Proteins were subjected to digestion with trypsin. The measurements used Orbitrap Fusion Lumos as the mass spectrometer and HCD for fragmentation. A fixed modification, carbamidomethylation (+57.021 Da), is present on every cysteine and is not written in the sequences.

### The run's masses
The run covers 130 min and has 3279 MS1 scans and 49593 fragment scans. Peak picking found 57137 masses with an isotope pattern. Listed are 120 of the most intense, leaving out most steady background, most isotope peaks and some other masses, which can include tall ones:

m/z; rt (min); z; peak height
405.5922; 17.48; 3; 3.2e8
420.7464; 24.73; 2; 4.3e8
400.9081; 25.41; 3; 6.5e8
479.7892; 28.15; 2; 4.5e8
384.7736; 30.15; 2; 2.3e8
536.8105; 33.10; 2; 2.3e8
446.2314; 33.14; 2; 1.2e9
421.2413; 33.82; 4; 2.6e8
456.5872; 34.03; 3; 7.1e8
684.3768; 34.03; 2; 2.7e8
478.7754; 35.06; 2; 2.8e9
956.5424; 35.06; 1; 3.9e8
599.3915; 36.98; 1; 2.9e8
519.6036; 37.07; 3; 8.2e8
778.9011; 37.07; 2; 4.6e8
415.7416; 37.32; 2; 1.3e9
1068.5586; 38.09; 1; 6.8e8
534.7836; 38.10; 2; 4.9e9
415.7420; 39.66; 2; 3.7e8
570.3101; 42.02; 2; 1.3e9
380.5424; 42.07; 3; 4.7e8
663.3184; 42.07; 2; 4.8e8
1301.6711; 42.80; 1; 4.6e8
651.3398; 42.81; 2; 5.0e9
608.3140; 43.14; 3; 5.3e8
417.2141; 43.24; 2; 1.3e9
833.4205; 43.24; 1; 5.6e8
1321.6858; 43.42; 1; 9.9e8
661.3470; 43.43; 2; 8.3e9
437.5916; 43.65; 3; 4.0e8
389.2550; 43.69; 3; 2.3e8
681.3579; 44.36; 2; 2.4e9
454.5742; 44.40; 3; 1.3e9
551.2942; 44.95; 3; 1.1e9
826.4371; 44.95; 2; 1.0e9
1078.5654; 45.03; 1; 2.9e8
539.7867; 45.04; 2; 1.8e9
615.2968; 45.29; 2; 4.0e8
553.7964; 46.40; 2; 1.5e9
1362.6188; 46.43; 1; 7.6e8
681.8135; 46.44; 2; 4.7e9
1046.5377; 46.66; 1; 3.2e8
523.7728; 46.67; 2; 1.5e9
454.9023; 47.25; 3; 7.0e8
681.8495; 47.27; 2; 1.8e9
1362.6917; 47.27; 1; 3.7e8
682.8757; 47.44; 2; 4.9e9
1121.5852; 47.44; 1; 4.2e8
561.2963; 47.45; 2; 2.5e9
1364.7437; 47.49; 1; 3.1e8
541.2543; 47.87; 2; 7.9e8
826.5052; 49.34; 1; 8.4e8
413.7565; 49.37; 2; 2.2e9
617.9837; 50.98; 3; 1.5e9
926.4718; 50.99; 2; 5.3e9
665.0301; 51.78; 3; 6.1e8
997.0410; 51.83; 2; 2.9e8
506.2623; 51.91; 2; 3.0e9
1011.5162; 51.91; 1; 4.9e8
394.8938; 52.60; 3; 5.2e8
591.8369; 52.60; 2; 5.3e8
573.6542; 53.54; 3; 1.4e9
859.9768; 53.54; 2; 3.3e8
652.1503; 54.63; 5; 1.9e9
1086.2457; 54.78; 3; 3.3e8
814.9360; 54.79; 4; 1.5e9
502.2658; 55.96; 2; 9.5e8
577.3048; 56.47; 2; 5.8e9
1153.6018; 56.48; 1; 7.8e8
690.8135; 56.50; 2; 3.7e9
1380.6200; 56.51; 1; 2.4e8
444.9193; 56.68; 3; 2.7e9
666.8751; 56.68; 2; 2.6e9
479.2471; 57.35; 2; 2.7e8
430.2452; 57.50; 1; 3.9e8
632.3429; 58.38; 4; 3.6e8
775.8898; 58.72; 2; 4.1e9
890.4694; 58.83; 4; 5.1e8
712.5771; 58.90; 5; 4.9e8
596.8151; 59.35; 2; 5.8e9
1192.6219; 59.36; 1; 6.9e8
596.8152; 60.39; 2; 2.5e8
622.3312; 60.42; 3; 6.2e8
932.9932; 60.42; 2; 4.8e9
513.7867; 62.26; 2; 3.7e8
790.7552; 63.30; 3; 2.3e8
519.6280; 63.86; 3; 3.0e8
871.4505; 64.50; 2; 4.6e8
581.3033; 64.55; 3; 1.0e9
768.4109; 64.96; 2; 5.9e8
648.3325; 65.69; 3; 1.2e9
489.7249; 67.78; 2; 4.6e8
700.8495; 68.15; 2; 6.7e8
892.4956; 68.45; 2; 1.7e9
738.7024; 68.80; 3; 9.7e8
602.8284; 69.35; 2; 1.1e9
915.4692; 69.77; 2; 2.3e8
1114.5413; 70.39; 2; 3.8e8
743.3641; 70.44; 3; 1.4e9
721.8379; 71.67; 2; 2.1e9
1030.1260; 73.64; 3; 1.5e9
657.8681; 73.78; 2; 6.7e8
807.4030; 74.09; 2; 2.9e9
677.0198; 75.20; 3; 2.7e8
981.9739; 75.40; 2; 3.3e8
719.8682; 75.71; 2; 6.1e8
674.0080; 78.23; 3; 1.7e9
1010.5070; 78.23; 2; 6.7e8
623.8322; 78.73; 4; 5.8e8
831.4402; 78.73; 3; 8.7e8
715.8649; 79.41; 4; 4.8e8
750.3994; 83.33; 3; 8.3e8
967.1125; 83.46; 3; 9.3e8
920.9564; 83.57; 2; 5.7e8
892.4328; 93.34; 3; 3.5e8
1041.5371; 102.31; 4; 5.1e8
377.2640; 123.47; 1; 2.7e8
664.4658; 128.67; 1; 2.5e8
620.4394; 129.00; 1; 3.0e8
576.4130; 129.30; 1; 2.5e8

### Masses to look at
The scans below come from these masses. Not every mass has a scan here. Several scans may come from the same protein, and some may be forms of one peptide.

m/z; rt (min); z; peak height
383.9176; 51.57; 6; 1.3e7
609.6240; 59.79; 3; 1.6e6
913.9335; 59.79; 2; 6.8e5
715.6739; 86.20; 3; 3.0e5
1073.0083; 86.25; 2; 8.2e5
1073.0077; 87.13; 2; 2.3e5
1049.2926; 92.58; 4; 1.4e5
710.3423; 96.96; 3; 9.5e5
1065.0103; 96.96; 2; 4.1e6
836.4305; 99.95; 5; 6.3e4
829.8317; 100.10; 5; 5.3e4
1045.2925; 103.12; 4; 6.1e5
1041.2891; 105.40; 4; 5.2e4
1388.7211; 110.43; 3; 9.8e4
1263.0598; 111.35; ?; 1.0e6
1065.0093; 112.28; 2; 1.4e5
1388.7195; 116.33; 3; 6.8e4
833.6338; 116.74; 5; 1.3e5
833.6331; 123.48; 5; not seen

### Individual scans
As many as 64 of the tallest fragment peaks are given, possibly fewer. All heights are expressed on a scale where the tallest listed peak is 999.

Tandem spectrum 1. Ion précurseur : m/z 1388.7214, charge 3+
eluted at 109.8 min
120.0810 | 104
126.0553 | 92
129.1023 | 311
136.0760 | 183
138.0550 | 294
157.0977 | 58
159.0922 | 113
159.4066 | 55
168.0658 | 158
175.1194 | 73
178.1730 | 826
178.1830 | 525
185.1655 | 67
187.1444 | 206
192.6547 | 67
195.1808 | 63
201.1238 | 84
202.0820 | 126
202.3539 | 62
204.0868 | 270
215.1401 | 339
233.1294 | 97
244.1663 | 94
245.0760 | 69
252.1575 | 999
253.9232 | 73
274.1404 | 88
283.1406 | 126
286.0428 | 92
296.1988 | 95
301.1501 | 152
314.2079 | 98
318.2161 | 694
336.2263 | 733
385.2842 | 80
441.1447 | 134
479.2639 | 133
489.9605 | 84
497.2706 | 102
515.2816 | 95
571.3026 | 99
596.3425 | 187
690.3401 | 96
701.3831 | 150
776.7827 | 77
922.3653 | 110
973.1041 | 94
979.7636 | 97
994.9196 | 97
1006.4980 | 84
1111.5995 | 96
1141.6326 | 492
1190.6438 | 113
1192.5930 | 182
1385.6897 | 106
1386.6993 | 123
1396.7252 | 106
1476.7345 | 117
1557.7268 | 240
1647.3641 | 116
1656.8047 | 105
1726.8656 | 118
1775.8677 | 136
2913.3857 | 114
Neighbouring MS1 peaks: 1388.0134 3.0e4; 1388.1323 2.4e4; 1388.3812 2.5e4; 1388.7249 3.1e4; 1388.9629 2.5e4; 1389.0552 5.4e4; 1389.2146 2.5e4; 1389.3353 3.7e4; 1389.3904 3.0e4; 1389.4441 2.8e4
Ions assigned: y1-H2O (129.1023), a2 (187.1444), b2 (215.1401), y2 (244.1663), VNS-H2O internal (283.1406), b3-H2O (296.1988), VNS internal (301.1501), b3 (314.2079), b5-H2O (497.2706), b5 (515.2816), b6-H2O (596.3425), y6 (701.3831), y11 (1141.6326), y13 (1385.6897), y13 isotope (1386.6993), y28++ (1476.7345), y15 (1557.7268), y16 (1656.8047), y17-H2O (1775.8677)
Putative peptide: TLVNSVVAQEAVTQIVEVGTMVTHVGDEN[Deamidated]GQAAIAEEKPK at M+1
ID confidence: likely, 75%
Runners-up: TLVNSVVAQ[Deamidated]EAVTQIVEVGTMVTHVGDEN[Deamidated]GQAAIAEEKPK - unlikely, 10%; another sequence or form - unlikely, 15%
The extra dalton could be deamidation or an isotope peak.

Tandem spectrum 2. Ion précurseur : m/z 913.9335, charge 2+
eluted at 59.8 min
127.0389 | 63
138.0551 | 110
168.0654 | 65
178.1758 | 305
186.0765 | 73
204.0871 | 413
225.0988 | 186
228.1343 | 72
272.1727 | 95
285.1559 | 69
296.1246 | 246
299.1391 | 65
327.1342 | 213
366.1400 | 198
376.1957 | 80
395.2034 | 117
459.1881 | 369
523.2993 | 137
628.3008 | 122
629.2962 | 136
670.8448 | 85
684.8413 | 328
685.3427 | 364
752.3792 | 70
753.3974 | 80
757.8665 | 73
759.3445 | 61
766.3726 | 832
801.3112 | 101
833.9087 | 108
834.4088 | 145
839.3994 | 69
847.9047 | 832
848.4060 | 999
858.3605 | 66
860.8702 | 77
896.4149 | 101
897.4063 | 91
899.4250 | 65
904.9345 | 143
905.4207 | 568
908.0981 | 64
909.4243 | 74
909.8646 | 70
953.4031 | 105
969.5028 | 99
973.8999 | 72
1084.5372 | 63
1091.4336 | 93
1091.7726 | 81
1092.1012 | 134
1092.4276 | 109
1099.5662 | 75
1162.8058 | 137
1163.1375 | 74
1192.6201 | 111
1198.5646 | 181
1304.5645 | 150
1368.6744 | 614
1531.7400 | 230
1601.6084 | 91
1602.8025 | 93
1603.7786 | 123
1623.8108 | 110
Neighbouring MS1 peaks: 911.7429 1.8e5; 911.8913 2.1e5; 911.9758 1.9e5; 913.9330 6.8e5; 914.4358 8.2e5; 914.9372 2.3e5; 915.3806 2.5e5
Ions assigned: b2 (225.0988), y2 (296.1246), YY-CO internal (299.1391), YY internal (327.1342), b4 (395.2034), y3 (459.1881), b5 (523.2993), b12++ (628.3008), y5 (629.2962), b13++ (684.8413), b13++ isotope (685.3427), b14-NH3++ (757.8665), b14++ (766.3726), b15-NH3++ (839.3994), b15++ (847.9047), b15++ isotope (848.4060), y7 (858.3605), prec-H2O++ (904.9345), prec-NH3++ (905.4207), b9 (969.5028), b11 (1198.5646), y11 (1304.5645), b13 (1368.6744), b14 (1531.7400)
Putative peptide: SHGLKPMAFNDGIYYN
ID confidence: confident, 99%

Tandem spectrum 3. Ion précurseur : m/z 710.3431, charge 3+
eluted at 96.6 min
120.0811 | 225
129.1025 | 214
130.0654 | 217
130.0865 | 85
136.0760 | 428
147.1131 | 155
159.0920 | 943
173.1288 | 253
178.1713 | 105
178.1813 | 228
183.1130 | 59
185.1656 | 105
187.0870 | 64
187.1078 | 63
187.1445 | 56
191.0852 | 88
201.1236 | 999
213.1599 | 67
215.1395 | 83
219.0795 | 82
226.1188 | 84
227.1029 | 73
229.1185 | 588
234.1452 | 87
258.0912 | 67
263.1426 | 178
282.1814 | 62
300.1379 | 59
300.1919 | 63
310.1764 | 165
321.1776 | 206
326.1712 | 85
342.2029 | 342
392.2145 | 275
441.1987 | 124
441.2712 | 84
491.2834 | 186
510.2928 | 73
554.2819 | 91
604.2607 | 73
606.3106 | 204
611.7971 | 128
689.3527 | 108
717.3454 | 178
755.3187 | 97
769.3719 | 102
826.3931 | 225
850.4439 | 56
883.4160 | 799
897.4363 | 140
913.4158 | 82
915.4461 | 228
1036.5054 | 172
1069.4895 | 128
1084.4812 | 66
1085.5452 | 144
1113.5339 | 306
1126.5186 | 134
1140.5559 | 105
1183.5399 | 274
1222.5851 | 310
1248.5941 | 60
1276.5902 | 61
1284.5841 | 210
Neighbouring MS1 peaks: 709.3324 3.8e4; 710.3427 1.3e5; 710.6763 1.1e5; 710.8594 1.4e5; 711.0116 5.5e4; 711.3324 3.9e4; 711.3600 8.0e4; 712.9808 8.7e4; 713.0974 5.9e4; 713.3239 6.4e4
Ions assigned: y1-H2O (129.1025), y1-NH3 (130.0865), imm(Y) (136.0760), y1 (147.1131), imm(W) (159.0920), IV-CO internal (185.1656), VS internal (187.1078), SM-CO internal (191.0852), a2 (201.1236), IV internal (213.1599), SM internal (219.0795), b2 (229.1185), y2 (234.1452), IVS-H2O internal (282.1814), IVS internal (300.1919), y3 (321.1776), b3 (342.2029), y4 (392.2145), b4 (441.2712), y5 (491.2834), b5-H2O (510.2928), y6 (606.3106), y7 (769.3719), y8 (826.3931), y9 (883.4160), y10 (1069.4895), y11 (1126.5186), y12 (1183.5399), y13 (1284.5841)
Putative peptide: DIIVSMWTGGWGGYDVASSK
ID confidence: confident, 99%

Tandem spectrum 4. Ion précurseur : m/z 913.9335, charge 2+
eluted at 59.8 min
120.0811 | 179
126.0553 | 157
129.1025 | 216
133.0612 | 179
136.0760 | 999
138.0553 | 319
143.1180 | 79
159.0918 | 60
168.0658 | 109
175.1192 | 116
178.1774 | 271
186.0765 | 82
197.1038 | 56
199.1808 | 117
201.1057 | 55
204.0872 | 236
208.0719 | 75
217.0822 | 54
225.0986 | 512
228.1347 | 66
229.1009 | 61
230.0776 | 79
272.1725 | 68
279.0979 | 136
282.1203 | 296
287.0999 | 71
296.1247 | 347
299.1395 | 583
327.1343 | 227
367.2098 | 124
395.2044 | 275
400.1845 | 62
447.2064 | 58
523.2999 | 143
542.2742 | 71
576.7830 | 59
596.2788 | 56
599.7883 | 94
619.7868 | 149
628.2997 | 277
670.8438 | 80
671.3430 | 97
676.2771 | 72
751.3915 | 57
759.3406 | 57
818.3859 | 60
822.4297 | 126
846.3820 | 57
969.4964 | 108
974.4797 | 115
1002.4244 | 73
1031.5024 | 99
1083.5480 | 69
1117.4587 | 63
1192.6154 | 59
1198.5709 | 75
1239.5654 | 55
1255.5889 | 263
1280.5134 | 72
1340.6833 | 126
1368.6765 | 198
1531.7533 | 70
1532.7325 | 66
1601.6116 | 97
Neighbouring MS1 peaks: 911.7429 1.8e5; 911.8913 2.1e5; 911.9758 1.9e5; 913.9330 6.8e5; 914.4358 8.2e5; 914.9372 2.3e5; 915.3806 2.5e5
Same precursor as scan 2 and at about the same time. Shared peaks include that scan's b2, b4, b5, b9, b11, b12++, b13 and y2.
Ions assigned: imm(F) (120.0811), y1 (133.0612), imm(Y) (136.0760), a2 (197.1038), PM-CO internal (201.1057), b2 (225.0986), PM internal (229.1009), ND internal (230.0776), y2-NH3 (279.0979), b3 (282.1203), NDG internal (287.0999), y2 (296.1247), YY-CO internal (299.1395), YY internal (327.1343), a4 (367.2098), b4 (395.2044), NDGI internal (400.1845), PMAF internal (447.2064), b5 (523.2999), b10++ (542.2742), b11++ (599.7883), b12-NH3++ (619.7868), b12++ (628.2997), PMAFND internal (676.2771), b7 (751.3915), b8 (822.4297), b9 (969.4964), b10 (1083.5480), b11 (1198.5709), b12 (1255.5889), a13 (1340.6833), b13 (1368.6765)
Putative peptide: SHGLKPMAFNDGIYYN
ID confidence: confident, 99%

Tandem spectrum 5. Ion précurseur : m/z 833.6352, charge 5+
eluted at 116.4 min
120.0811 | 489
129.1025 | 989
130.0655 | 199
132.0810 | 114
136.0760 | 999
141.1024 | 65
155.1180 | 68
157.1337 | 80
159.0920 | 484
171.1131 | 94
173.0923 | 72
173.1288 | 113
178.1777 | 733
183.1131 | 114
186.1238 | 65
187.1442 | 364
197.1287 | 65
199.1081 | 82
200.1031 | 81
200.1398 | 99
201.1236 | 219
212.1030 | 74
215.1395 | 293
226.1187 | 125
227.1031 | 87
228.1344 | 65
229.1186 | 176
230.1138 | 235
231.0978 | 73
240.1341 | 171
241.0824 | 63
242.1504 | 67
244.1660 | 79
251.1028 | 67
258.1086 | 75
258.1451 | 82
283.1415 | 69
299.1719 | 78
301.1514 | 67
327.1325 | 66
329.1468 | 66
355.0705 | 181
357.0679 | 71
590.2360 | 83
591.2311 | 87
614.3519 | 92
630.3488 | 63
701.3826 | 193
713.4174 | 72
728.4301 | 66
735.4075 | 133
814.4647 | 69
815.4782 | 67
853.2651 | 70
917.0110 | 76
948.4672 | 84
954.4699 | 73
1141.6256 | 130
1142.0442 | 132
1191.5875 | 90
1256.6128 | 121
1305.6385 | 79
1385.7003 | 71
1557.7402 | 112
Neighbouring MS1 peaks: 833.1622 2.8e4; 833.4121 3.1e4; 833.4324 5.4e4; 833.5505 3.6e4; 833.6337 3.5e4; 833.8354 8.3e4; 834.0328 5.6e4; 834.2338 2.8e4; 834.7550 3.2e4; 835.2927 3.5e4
Ions assigned: y1-H2O (129.1025), a2 (187.1442), b2-H2O (197.1287), b2 (215.1395), y4-H2O++ (242.1504), y2 (244.1660), b6 (614.3519), y5 (630.3488), y6 (701.3826), b7 (713.4174), y7 (814.4647), y11 (1141.6256), y22++ (1142.0442), y23++ (1191.5875), y25++ (1305.6385), y13 (1385.7003), y15 (1557.7402)
Putative peptide: TLVNSVVAQEAVTQIVEVGTMVTHVGDEN[Deamidated]GQAAIAEEKPK at M+1
ID confidence: probable, 85%
Runners-up: another sequence or form - unlikely, 15%

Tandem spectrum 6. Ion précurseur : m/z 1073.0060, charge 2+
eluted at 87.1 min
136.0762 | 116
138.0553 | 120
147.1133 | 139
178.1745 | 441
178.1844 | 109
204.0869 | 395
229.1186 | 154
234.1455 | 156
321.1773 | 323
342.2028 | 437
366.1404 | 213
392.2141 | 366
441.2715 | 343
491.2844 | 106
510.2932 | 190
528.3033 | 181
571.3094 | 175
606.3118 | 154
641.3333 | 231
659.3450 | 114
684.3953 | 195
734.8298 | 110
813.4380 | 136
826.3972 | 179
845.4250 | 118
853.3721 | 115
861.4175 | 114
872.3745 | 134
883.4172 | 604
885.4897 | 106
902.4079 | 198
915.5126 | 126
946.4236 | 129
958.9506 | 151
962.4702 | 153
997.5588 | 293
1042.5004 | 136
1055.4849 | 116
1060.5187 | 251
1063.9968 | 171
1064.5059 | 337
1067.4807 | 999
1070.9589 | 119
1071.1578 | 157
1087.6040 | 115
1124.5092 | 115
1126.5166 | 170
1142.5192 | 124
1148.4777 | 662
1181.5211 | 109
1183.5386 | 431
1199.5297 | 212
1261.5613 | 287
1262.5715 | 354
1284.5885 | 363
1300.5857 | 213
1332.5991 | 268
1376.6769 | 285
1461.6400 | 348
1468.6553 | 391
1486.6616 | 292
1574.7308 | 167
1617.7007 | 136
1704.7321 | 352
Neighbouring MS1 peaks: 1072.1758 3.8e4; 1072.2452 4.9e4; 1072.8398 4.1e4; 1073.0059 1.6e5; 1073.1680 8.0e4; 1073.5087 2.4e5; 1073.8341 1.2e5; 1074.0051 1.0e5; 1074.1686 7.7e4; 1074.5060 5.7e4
Compared with scan 3, this peptide measures about 15.99 Da heavier. The peaks in common include that scan's y4, y5, y6, y8, y9, y11, y12 and y13.
Ions assigned: imm(Y) (136.0762), y1 (147.1133), b2 (229.1186), y2 (234.1455), y3 (321.1773), b3 (342.2028), y4 (392.2141), b4 (441.2715), y5 (491.2844), b5-H2O (510.2932), b5 (528.3033), y6 (606.3118), b6-H2O (641.3333), b6 (659.3450), y14-H2O++ (734.8298), y8 (826.3972), b7 (861.4175), y9 (883.4172), y17++ (902.4079), y18++ (958.9506), b8 (962.4702), prec-H2O++ (1063.9968), prec-H2O++ isotope (1064.5059), y11 (1126.5166), y12 (1183.5386), y13 (1284.5885), y14-H2O (1468.6553), y14 (1486.6616), y15 (1617.7007), y16 (1704.7321)
Putative peptide: DIIVSMW[Oxidation]TGGWGGYDVASSK
ID confidence: likely, 65%
Runners-up: DIIVSMWTGGW[Oxidation]GGYDVASSK - unlikely, 35%
The doubt is over which residue is modified.

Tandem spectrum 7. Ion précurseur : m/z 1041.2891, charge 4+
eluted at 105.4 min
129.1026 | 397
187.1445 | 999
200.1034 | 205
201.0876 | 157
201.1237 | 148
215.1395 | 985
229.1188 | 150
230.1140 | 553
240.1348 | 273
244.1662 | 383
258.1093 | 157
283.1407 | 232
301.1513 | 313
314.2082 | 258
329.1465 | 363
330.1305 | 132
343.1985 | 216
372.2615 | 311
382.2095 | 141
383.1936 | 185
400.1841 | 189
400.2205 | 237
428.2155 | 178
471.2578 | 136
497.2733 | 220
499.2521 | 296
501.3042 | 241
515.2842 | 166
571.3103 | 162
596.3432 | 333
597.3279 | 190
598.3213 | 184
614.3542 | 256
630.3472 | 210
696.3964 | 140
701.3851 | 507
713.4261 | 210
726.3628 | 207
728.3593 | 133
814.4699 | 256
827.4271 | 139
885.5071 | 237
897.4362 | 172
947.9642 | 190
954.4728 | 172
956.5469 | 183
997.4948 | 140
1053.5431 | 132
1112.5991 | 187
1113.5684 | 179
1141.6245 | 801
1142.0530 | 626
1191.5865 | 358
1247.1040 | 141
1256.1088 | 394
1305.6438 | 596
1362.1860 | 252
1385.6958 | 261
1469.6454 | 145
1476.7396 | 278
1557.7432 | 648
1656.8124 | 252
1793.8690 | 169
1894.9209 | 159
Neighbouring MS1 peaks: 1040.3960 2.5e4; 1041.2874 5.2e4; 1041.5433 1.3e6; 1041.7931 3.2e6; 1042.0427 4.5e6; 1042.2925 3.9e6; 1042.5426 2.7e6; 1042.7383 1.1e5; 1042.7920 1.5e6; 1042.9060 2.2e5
Ions assigned: y1-H2O (129.1026), a2 (187.1445), AQ internal (200.1034), EA internal (201.0876), VT internal (201.1237), b2 (215.1395), VE internal (229.1188), TQ internal (230.1140), y2 (244.1662), QE internal (258.1093), VNS-H2O internal (283.1407), VNS internal (301.1513), b3 (314.2082), AQE internal (329.1465), AEE internal (330.1305), TQI internal (343.1985), y3 (372.2615), AQEA internal (400.1841), VNSV internal (400.2205), VAQE internal (428.2155), b5-H2O (497.2733), y4 (501.3042), b5 (515.2842), y11++ (571.3103), b6-H2O (596.3432), b6-NH3 (597.3279), b6 (614.3542), y5 (630.3472), b7-NH3 (696.3964), y6 (701.3851), b7 (713.4261), y7 (814.4699), y8 (885.5071), y9 (956.5469), b11 (1112.5991), y11 (1141.6245), y24-NH3++ (1247.1040)
Putative peptide: TLVNSVVAQEAVTQIVEVGTMVTHVGDENGQAAIAEEKPK
ID confidence: probable, 90%

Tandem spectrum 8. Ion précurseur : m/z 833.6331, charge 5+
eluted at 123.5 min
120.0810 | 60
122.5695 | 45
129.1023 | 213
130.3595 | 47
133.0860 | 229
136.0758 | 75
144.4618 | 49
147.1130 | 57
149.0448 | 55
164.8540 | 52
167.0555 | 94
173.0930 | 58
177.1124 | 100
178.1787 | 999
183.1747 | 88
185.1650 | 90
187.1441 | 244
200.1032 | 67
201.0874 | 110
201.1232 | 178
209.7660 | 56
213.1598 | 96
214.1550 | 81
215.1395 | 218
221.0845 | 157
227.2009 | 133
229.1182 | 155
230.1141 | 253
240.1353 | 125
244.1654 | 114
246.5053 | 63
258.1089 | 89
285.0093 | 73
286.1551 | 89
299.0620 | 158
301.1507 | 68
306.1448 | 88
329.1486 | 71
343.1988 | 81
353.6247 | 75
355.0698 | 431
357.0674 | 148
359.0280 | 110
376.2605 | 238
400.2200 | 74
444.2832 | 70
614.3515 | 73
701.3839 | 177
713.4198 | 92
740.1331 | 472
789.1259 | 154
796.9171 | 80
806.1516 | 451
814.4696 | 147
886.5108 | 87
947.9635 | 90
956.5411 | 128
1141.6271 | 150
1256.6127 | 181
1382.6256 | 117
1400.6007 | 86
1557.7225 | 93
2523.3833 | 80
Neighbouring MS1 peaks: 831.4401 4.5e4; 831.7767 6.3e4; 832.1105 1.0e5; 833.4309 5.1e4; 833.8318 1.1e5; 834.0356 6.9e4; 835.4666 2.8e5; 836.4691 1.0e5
Ions assigned: y1-H2O (129.1023), y1 (147.1130), a2 (187.1441), b2 (215.1395), y2 (244.1654), b6 (614.3515), y6 (701.3839), b7 (713.4198), y7 (814.4696), y18++ (947.9635), y9 (956.5411), y11 (1141.6271)
Putative peptide: TLVNSVVAQEAVTQIVEVGTMVTHVGDEN[Deamidated]GQAAIAEEKPK at M+1
ID confidence: likely, 80%
Runners-up: another sequence or form - unlikely, 20%

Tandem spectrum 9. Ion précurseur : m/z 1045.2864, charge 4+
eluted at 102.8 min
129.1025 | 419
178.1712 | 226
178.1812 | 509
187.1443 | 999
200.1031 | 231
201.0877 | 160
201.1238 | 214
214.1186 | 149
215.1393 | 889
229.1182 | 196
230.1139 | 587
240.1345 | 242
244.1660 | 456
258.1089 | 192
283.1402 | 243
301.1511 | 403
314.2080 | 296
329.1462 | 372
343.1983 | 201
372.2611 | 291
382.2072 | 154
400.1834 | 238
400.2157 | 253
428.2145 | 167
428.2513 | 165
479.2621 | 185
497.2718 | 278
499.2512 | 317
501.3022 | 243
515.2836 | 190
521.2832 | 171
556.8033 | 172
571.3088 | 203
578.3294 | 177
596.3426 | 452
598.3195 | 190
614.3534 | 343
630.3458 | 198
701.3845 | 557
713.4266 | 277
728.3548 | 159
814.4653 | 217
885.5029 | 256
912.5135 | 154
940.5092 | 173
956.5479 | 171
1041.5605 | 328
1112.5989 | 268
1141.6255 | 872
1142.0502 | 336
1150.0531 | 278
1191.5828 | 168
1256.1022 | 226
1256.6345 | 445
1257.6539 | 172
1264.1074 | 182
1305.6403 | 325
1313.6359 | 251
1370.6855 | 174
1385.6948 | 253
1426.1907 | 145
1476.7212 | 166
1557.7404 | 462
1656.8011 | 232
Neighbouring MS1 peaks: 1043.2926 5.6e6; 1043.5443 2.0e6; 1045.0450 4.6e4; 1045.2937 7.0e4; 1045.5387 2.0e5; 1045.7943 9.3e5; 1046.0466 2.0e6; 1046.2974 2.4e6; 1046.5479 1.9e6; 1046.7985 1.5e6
Against scan 7, the neutral mass is about 15.99 Da heavier. Shared peaks include scan 7's y4, y5, y6, y7, y8, y9, y11 and y11++.
Ions assigned: y1-H2O (129.1025), a2 (187.1443), AQ internal (200.1031), EA internal (201.0877), VT internal (201.1238), VN internal (214.1186), b2 (215.1393), VE internal (229.1182), TQ internal (230.1139), y2 (244.1660), QE internal (258.1089), VNS-H2O internal (283.1402), VNS internal (301.1511), b3 (314.2080), AQE internal (329.1462), TQI internal (343.1983), y3 (372.2611), AQEA internal (400.1834), VAQE internal (428.2145), b4 (428.2513), b5-H2O (497.2718), y4 (501.3022), b5 (515.2836), y11++ (571.3088), b6-H2O (596.3426), b6 (614.3534), y5 (630.3458), y6 (701.3845), b7 (713.4266), y7 (814.4653), y8 (885.5029), b9 (912.5135), y9 (956.5479), b10 (1041.5605), b11 (1112.5989), y11 (1141.6255)
Putative peptide: TLVNSVVAQEAVTQIVEVGTM[Oxidation]VTHVGDENGQAAIAEEKPK
ID confidence: probable, 90%

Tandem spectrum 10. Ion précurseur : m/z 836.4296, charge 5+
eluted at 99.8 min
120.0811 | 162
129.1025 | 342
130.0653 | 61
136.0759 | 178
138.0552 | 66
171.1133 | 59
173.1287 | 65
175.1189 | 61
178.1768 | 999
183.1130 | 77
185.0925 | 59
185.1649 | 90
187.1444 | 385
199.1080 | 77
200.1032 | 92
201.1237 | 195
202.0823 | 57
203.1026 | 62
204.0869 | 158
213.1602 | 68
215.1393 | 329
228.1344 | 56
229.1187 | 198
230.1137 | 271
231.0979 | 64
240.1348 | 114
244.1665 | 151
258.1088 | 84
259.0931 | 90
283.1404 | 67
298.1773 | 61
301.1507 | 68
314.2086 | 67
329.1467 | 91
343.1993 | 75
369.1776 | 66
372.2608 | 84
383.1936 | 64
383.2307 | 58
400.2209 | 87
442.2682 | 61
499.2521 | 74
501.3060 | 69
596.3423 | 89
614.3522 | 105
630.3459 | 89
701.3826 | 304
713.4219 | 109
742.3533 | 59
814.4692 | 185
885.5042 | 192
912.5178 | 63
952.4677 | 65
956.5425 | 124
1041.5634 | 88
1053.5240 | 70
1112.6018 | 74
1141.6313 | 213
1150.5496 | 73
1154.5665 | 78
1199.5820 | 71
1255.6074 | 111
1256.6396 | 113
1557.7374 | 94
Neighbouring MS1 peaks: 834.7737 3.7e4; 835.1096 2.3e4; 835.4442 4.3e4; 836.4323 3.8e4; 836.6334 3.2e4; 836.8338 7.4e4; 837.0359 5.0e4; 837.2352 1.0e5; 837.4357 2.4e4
The same neutral mass as scan 9, at another charge, but 3 min earlier. Recurring here: that scan's y3, y4, y5, y6, y7, y8, y9 and y11.
Ions assigned: y1-H2O (129.1025), a2 (187.1444), b2 (215.1393), y2 (244.1665), VNS-H2O internal (283.1404), VNS internal (301.1507), b3 (314.2086), AQE internal (329.1467), TQI internal (343.1993), y3 (372.2608), VNSV internal (400.2209), VTQI internal (442.2682), y4 (501.3060), b6-H2O (596.3423), b6 (614.3522), y5 (630.3459), y6 (701.3826), b7 (713.4219), y7 (814.4692), y8 (885.5042), b9 (912.5178), y9 (956.5425), b10 (1041.5634), b11 (1112.6018), y11 (1141.6313)
Putative peptide: TLVNSVVAQEAVTQIVEVGTM[Oxidation]VTHVGDENGQAAIAEEKPK
ID confidence: probable, 90%

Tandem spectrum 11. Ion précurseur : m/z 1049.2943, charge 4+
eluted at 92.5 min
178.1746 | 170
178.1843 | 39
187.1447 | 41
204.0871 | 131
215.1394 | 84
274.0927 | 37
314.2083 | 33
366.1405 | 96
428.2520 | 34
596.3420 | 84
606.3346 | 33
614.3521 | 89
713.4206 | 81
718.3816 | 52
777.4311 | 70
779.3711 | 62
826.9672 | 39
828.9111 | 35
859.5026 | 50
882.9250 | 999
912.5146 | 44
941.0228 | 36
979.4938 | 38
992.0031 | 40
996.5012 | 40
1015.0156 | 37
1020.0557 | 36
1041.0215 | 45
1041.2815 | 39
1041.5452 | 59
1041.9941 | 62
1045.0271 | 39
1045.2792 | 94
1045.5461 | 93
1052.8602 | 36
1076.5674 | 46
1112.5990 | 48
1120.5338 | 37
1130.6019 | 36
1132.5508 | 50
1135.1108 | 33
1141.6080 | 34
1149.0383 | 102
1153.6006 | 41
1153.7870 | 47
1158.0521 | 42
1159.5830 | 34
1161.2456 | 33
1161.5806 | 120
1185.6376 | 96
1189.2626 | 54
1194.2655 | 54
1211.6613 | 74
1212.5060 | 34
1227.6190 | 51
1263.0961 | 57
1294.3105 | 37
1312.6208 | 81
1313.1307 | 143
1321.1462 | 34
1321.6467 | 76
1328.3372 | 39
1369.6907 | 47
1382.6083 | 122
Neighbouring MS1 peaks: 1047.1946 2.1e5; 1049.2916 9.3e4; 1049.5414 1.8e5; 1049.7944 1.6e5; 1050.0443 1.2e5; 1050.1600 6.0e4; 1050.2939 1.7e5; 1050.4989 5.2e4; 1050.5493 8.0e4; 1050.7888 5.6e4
Ions assigned: a2 (187.1447), b2 (215.1394), b3 (314.2083), b4 (428.2520), b6-H2O (596.3420), b6 (614.3521), b7 (713.4206), b9 (912.5146), prec-NH3++++ (1045.0271), prec-NH3++++ isotope (1045.2792), b11 (1112.5990), y21-NH3++ (1120.5338), y22-NH3++ (1149.0383), y33+++ (1161.2456), y33+++ isotope (1161.5806), y34+++ (1194.2655), b12 (1211.6613), y24-NH3++ (1263.0961), y37+++ (1294.3105), y25-NH3++ (1312.6208), y25-NH3++ isotope (1313.1307), y25++ (1321.1462), y25++ isotope (1321.6467)
Putative peptide: TLVNSVVAQEAVTQIVEVGTM[Oxidation]VTH[Oxidation]VGDENGQAAIAEEKPK
ID confidence: unlikely, 20%
Runners-up: TLVNSVVAQEAVTQIVEVGTM[Oxidation]VTHVGDENGQAAIAEEKP[Oxidation]K - unlikely, 15%; another sequence or form - likely, 65%
The doubt is over which residue is modified.

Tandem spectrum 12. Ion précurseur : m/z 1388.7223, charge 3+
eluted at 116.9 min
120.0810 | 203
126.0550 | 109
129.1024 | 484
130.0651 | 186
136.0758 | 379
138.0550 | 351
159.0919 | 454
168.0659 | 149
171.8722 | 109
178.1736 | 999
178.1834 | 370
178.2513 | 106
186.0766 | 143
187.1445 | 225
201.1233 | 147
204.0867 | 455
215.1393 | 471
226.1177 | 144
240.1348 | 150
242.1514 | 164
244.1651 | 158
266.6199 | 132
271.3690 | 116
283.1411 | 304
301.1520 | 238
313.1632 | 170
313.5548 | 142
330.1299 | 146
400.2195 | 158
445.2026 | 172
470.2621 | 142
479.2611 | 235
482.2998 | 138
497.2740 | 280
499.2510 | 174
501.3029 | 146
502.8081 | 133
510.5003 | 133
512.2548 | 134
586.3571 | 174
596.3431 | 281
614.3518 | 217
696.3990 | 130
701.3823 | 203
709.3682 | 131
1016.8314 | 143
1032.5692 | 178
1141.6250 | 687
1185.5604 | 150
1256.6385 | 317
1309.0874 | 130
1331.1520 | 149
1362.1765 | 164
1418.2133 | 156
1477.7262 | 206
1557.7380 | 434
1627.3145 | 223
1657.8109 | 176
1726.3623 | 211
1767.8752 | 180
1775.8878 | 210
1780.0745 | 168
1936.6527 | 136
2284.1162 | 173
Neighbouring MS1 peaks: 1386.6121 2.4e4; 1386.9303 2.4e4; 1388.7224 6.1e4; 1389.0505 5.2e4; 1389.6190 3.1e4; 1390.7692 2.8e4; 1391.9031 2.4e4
Ions assigned: y1-H2O (129.1024), a2 (187.1445), b2 (215.1393), y4-H2O++ (242.1514), y2 (244.1651), VNS-H2O internal (283.1411), VNS internal (301.1520), AEE internal (330.1299), VNSV internal (400.2195), y9-NH3++ (470.2621), b5-H2O (497.2740), y4 (501.3029), a6 (586.3571), b6-H2O (596.3431), b6 (614.3518), b7-NH3 (696.3990), y6 (701.3823), y11 (1141.6250), y12 (1256.6385), y26++ (1362.1765), y15 (1557.7380), y33++ (1726.3623), b35++ (1767.8752), y34++ (1775.8878)
Putative peptide: TLVNSVVAQEAVTQ[Deamidated]IVEVGTMVTHVGDEN[Deamidated]GQAAIAEEKPK
ID confidence: unlikely, 30%
Runners-up: TLVNSVVAQEAVTQIVEVGTMVTHVGDEN[Deamidated]GQAAIAEEKPK at M+1 - unlikely, 25%; TLVNSVVAQ[Deamidated]EAVTQIVEVGTMVTHVGDEN[Deamidated]GQAAIAEEKPK - unlikely, 25%; another sequence or form - unlikely, 20%

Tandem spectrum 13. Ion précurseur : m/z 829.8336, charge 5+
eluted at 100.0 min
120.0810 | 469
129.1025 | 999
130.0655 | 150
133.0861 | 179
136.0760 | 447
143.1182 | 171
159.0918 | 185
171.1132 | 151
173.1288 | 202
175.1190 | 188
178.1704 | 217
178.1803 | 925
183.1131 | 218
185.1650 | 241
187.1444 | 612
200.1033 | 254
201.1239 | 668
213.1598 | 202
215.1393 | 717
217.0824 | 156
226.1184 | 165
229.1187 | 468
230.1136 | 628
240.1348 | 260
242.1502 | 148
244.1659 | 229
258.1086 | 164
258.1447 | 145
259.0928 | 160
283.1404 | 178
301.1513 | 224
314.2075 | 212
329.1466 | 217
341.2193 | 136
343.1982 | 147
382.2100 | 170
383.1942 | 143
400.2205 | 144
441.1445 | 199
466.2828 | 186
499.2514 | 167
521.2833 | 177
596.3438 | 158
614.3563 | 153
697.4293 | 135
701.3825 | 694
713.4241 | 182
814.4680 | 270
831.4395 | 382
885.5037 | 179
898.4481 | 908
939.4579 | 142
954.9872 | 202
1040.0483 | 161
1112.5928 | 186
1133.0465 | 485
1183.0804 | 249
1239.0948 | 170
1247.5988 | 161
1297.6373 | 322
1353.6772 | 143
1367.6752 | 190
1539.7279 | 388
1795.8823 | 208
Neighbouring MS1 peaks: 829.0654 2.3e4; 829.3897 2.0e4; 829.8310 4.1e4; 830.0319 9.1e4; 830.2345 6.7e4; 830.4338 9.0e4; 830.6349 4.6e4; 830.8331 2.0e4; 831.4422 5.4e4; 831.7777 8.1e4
Ions assigned: y1-H2O (129.1025), a2 (187.1444), b2 (215.1393), VGT-H2O internal (240.1348), y4-H2O++ (242.1502), y2 (244.1659), VGT internal (258.1447), VNS-H2O internal (283.1404), VNS internal (301.1513), b3 (314.2075), AQE internal (329.1466), QIV internal (341.2193), TQI internal (343.1982), VNSV internal (400.2205), b6-H2O (596.3438), b6 (614.3563), y6 (701.3825), b7 (713.4241), y7 (814.4680), y8 (885.5037), b11 (1112.5928), y22++ (1133.0465), y13 (1367.6752), y15 (1539.7279)
Putative peptide: TLVNSVVAQEAVTQIVEVGTMVTHVGDEN[Ammonia-loss]GQAAIAEEKPK
ID confidence: unlikely, 20%
Runners-up: TLVNSVVAQEAVTQIVEVGTMVTHVGDENGQ[Ammonia-loss]AAIAEEKPK - unlikely, 15%; another sequence or form - likely, 65%
The doubt is over which residue is modified.

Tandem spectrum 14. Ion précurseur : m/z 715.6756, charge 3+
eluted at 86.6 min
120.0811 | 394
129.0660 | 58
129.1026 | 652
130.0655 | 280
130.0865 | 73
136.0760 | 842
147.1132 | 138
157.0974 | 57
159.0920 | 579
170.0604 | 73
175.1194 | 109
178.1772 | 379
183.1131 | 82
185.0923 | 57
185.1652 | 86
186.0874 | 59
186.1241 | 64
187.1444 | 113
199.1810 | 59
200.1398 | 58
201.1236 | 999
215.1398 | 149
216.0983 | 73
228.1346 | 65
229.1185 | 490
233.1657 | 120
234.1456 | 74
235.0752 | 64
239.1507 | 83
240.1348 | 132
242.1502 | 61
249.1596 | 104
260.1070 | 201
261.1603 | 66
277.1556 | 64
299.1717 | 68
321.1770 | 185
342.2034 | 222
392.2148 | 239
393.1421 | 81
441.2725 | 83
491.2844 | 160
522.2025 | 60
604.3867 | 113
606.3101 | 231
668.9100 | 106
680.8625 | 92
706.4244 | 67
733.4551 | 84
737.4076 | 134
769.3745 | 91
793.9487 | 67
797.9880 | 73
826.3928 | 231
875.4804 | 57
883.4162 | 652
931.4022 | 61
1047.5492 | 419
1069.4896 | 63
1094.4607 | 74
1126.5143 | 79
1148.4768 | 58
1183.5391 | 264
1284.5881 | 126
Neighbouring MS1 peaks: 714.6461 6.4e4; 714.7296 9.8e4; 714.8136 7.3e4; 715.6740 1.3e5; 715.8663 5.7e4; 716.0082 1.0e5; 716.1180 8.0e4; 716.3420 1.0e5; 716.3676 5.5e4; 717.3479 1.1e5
Relative to scan 3, this peptide measures about 16.00 Da heavier. Recurring here: that scan's y6, y7, y8, y9, y10, y11, y12 and y13.
Ions assigned: y1-H2O (129.1026), y1-NH3 (130.0865), imm(Y) (136.0760), y1 (147.1132), imm(W) (159.0920), a2 (201.1236), TGG internal (216.0983), b2 (229.1185), y2 (234.1456), SM[Oxidation] internal (235.0752), y3 (321.1770), b3 (342.2034), y4 (392.2148), GGYD internal (393.1421), b4 (441.2725), y5 (491.2844), SM[Oxidation]WT internal (522.2025), y6 (606.3101), y7 (769.3745), y8 (826.3928), y9 (883.4162), y10 (1069.4896), y11 (1126.5143), y12 (1183.5391), y13 (1284.5881)
Putative peptide: DIIVSM[Oxidation]WTGGWGGYDVASSK
ID confidence: confident, 98%

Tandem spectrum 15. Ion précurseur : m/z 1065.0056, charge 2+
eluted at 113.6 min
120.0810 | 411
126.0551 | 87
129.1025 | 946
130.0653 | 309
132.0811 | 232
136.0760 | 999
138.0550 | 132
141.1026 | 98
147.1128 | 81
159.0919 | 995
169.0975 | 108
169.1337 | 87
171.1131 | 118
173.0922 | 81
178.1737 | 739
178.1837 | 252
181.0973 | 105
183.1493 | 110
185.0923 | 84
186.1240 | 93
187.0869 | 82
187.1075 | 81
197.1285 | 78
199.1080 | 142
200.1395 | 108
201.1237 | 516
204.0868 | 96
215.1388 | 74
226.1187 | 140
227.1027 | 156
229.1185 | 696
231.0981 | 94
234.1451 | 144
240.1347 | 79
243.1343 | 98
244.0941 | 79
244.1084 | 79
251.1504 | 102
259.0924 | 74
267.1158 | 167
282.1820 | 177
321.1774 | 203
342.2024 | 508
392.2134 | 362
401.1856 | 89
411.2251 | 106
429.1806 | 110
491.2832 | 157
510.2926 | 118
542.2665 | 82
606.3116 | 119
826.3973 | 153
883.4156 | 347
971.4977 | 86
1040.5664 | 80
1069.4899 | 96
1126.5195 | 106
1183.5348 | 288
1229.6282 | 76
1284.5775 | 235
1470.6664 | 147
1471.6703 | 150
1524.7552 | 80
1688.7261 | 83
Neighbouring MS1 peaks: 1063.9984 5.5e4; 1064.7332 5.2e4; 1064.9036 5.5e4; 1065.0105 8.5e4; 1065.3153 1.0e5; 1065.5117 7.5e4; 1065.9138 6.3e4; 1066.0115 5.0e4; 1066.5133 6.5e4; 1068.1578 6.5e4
The same neutral mass as scan 3, at another charge, but 17 min later. The peaks in common include that scan's y5, y6, y8, y9, y10, y11, y12 and y13.
Ions assigned: y1-H2O (129.1025), imm(Y) (136.0760), y1 (147.1128), imm(W) (159.0919), VS-H2O internal (169.0975), VA internal (171.1131), VS internal (187.1075), a2 (201.1237), b2 (229.1185), y2 (234.1451), GW internal (244.1084), y3 (321.1774), b3 (342.2024), y4 (392.2134), y5 (491.2832), b5-H2O (510.2926), y6 (606.3116), y8 (826.3973), y9 (883.4156), y10 (1069.4899), y11 (1126.5195), y12 (1183.5348), y13 (1284.5775), y14 (1470.6664), y14 isotope (1471.6703), y16 (1688.7261)
Putative peptide: DIIVSMWTGGWGGYDVASSK
ID confidence: confident, 99%

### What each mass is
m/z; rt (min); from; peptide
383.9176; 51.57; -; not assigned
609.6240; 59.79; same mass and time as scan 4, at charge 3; SHGLKPMAFNDGIYYN
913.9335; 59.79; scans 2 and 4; SHGLKPMAFNDGIYYN
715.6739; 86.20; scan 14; DIIVSM[Oxidation]WTGGWGGYDVASSK
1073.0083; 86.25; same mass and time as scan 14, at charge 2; DIIVSM[Oxidation]WTGGWGGYDVASSK
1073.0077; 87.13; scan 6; DIIVSMW[Oxidation]TGGWGGYDVASSK (site uncertain)
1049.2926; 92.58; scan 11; TLVNSVVAQEAVTQIVEVGTM[Oxidation]VTH[Oxidation]VGDENGQAAIAEEKPK (only a guess)
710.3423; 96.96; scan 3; DIIVSMWTGGWGGYDVASSK
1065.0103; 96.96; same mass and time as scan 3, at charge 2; DIIVSMWTGGWGGYDVASSK
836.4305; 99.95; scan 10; TLVNSVVAQEAVTQIVEVGTM[Oxidation]VTHVGDENGQAAIAEEKPK
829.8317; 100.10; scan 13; TLVNSVVAQEAVTQIVEVGTMVTHVGDEN[Ammonia-loss]GQAAIAEEKPK (only a guess)
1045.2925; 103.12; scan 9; TLVNSVVAQEAVTQIVEVGTM[Oxidation]VTHVGDENGQAAIAEEKPK
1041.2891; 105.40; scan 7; TLVNSVVAQEAVTQIVEVGTMVTHVGDENGQAAIAEEKPK
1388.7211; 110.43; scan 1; TLVNSVVAQEAVTQIVEVGTMVTHVGDEN[Deamidated]GQAAIAEEKPK at M+1 (uncertain)
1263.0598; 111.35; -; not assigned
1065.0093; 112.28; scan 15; DIIVSMWTGGWGGYDVASSK
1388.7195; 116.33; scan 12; TLVNSVVAQEAVTQ[Deamidated]IVEVGTMVTHVGDEN[Deamidated]GQAAIAEEKPK (modification uncertain)
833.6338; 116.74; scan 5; TLVNSVVAQEAVTQIVEVGTMVTHVGDEN[Deamidated]GQAAIAEEKPK at M+1
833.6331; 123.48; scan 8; TLVNSVVAQEAVTQIVEVGTMVTHVGDEN[Deamidated]GQAAIAEEKPK at M+1 (uncertain)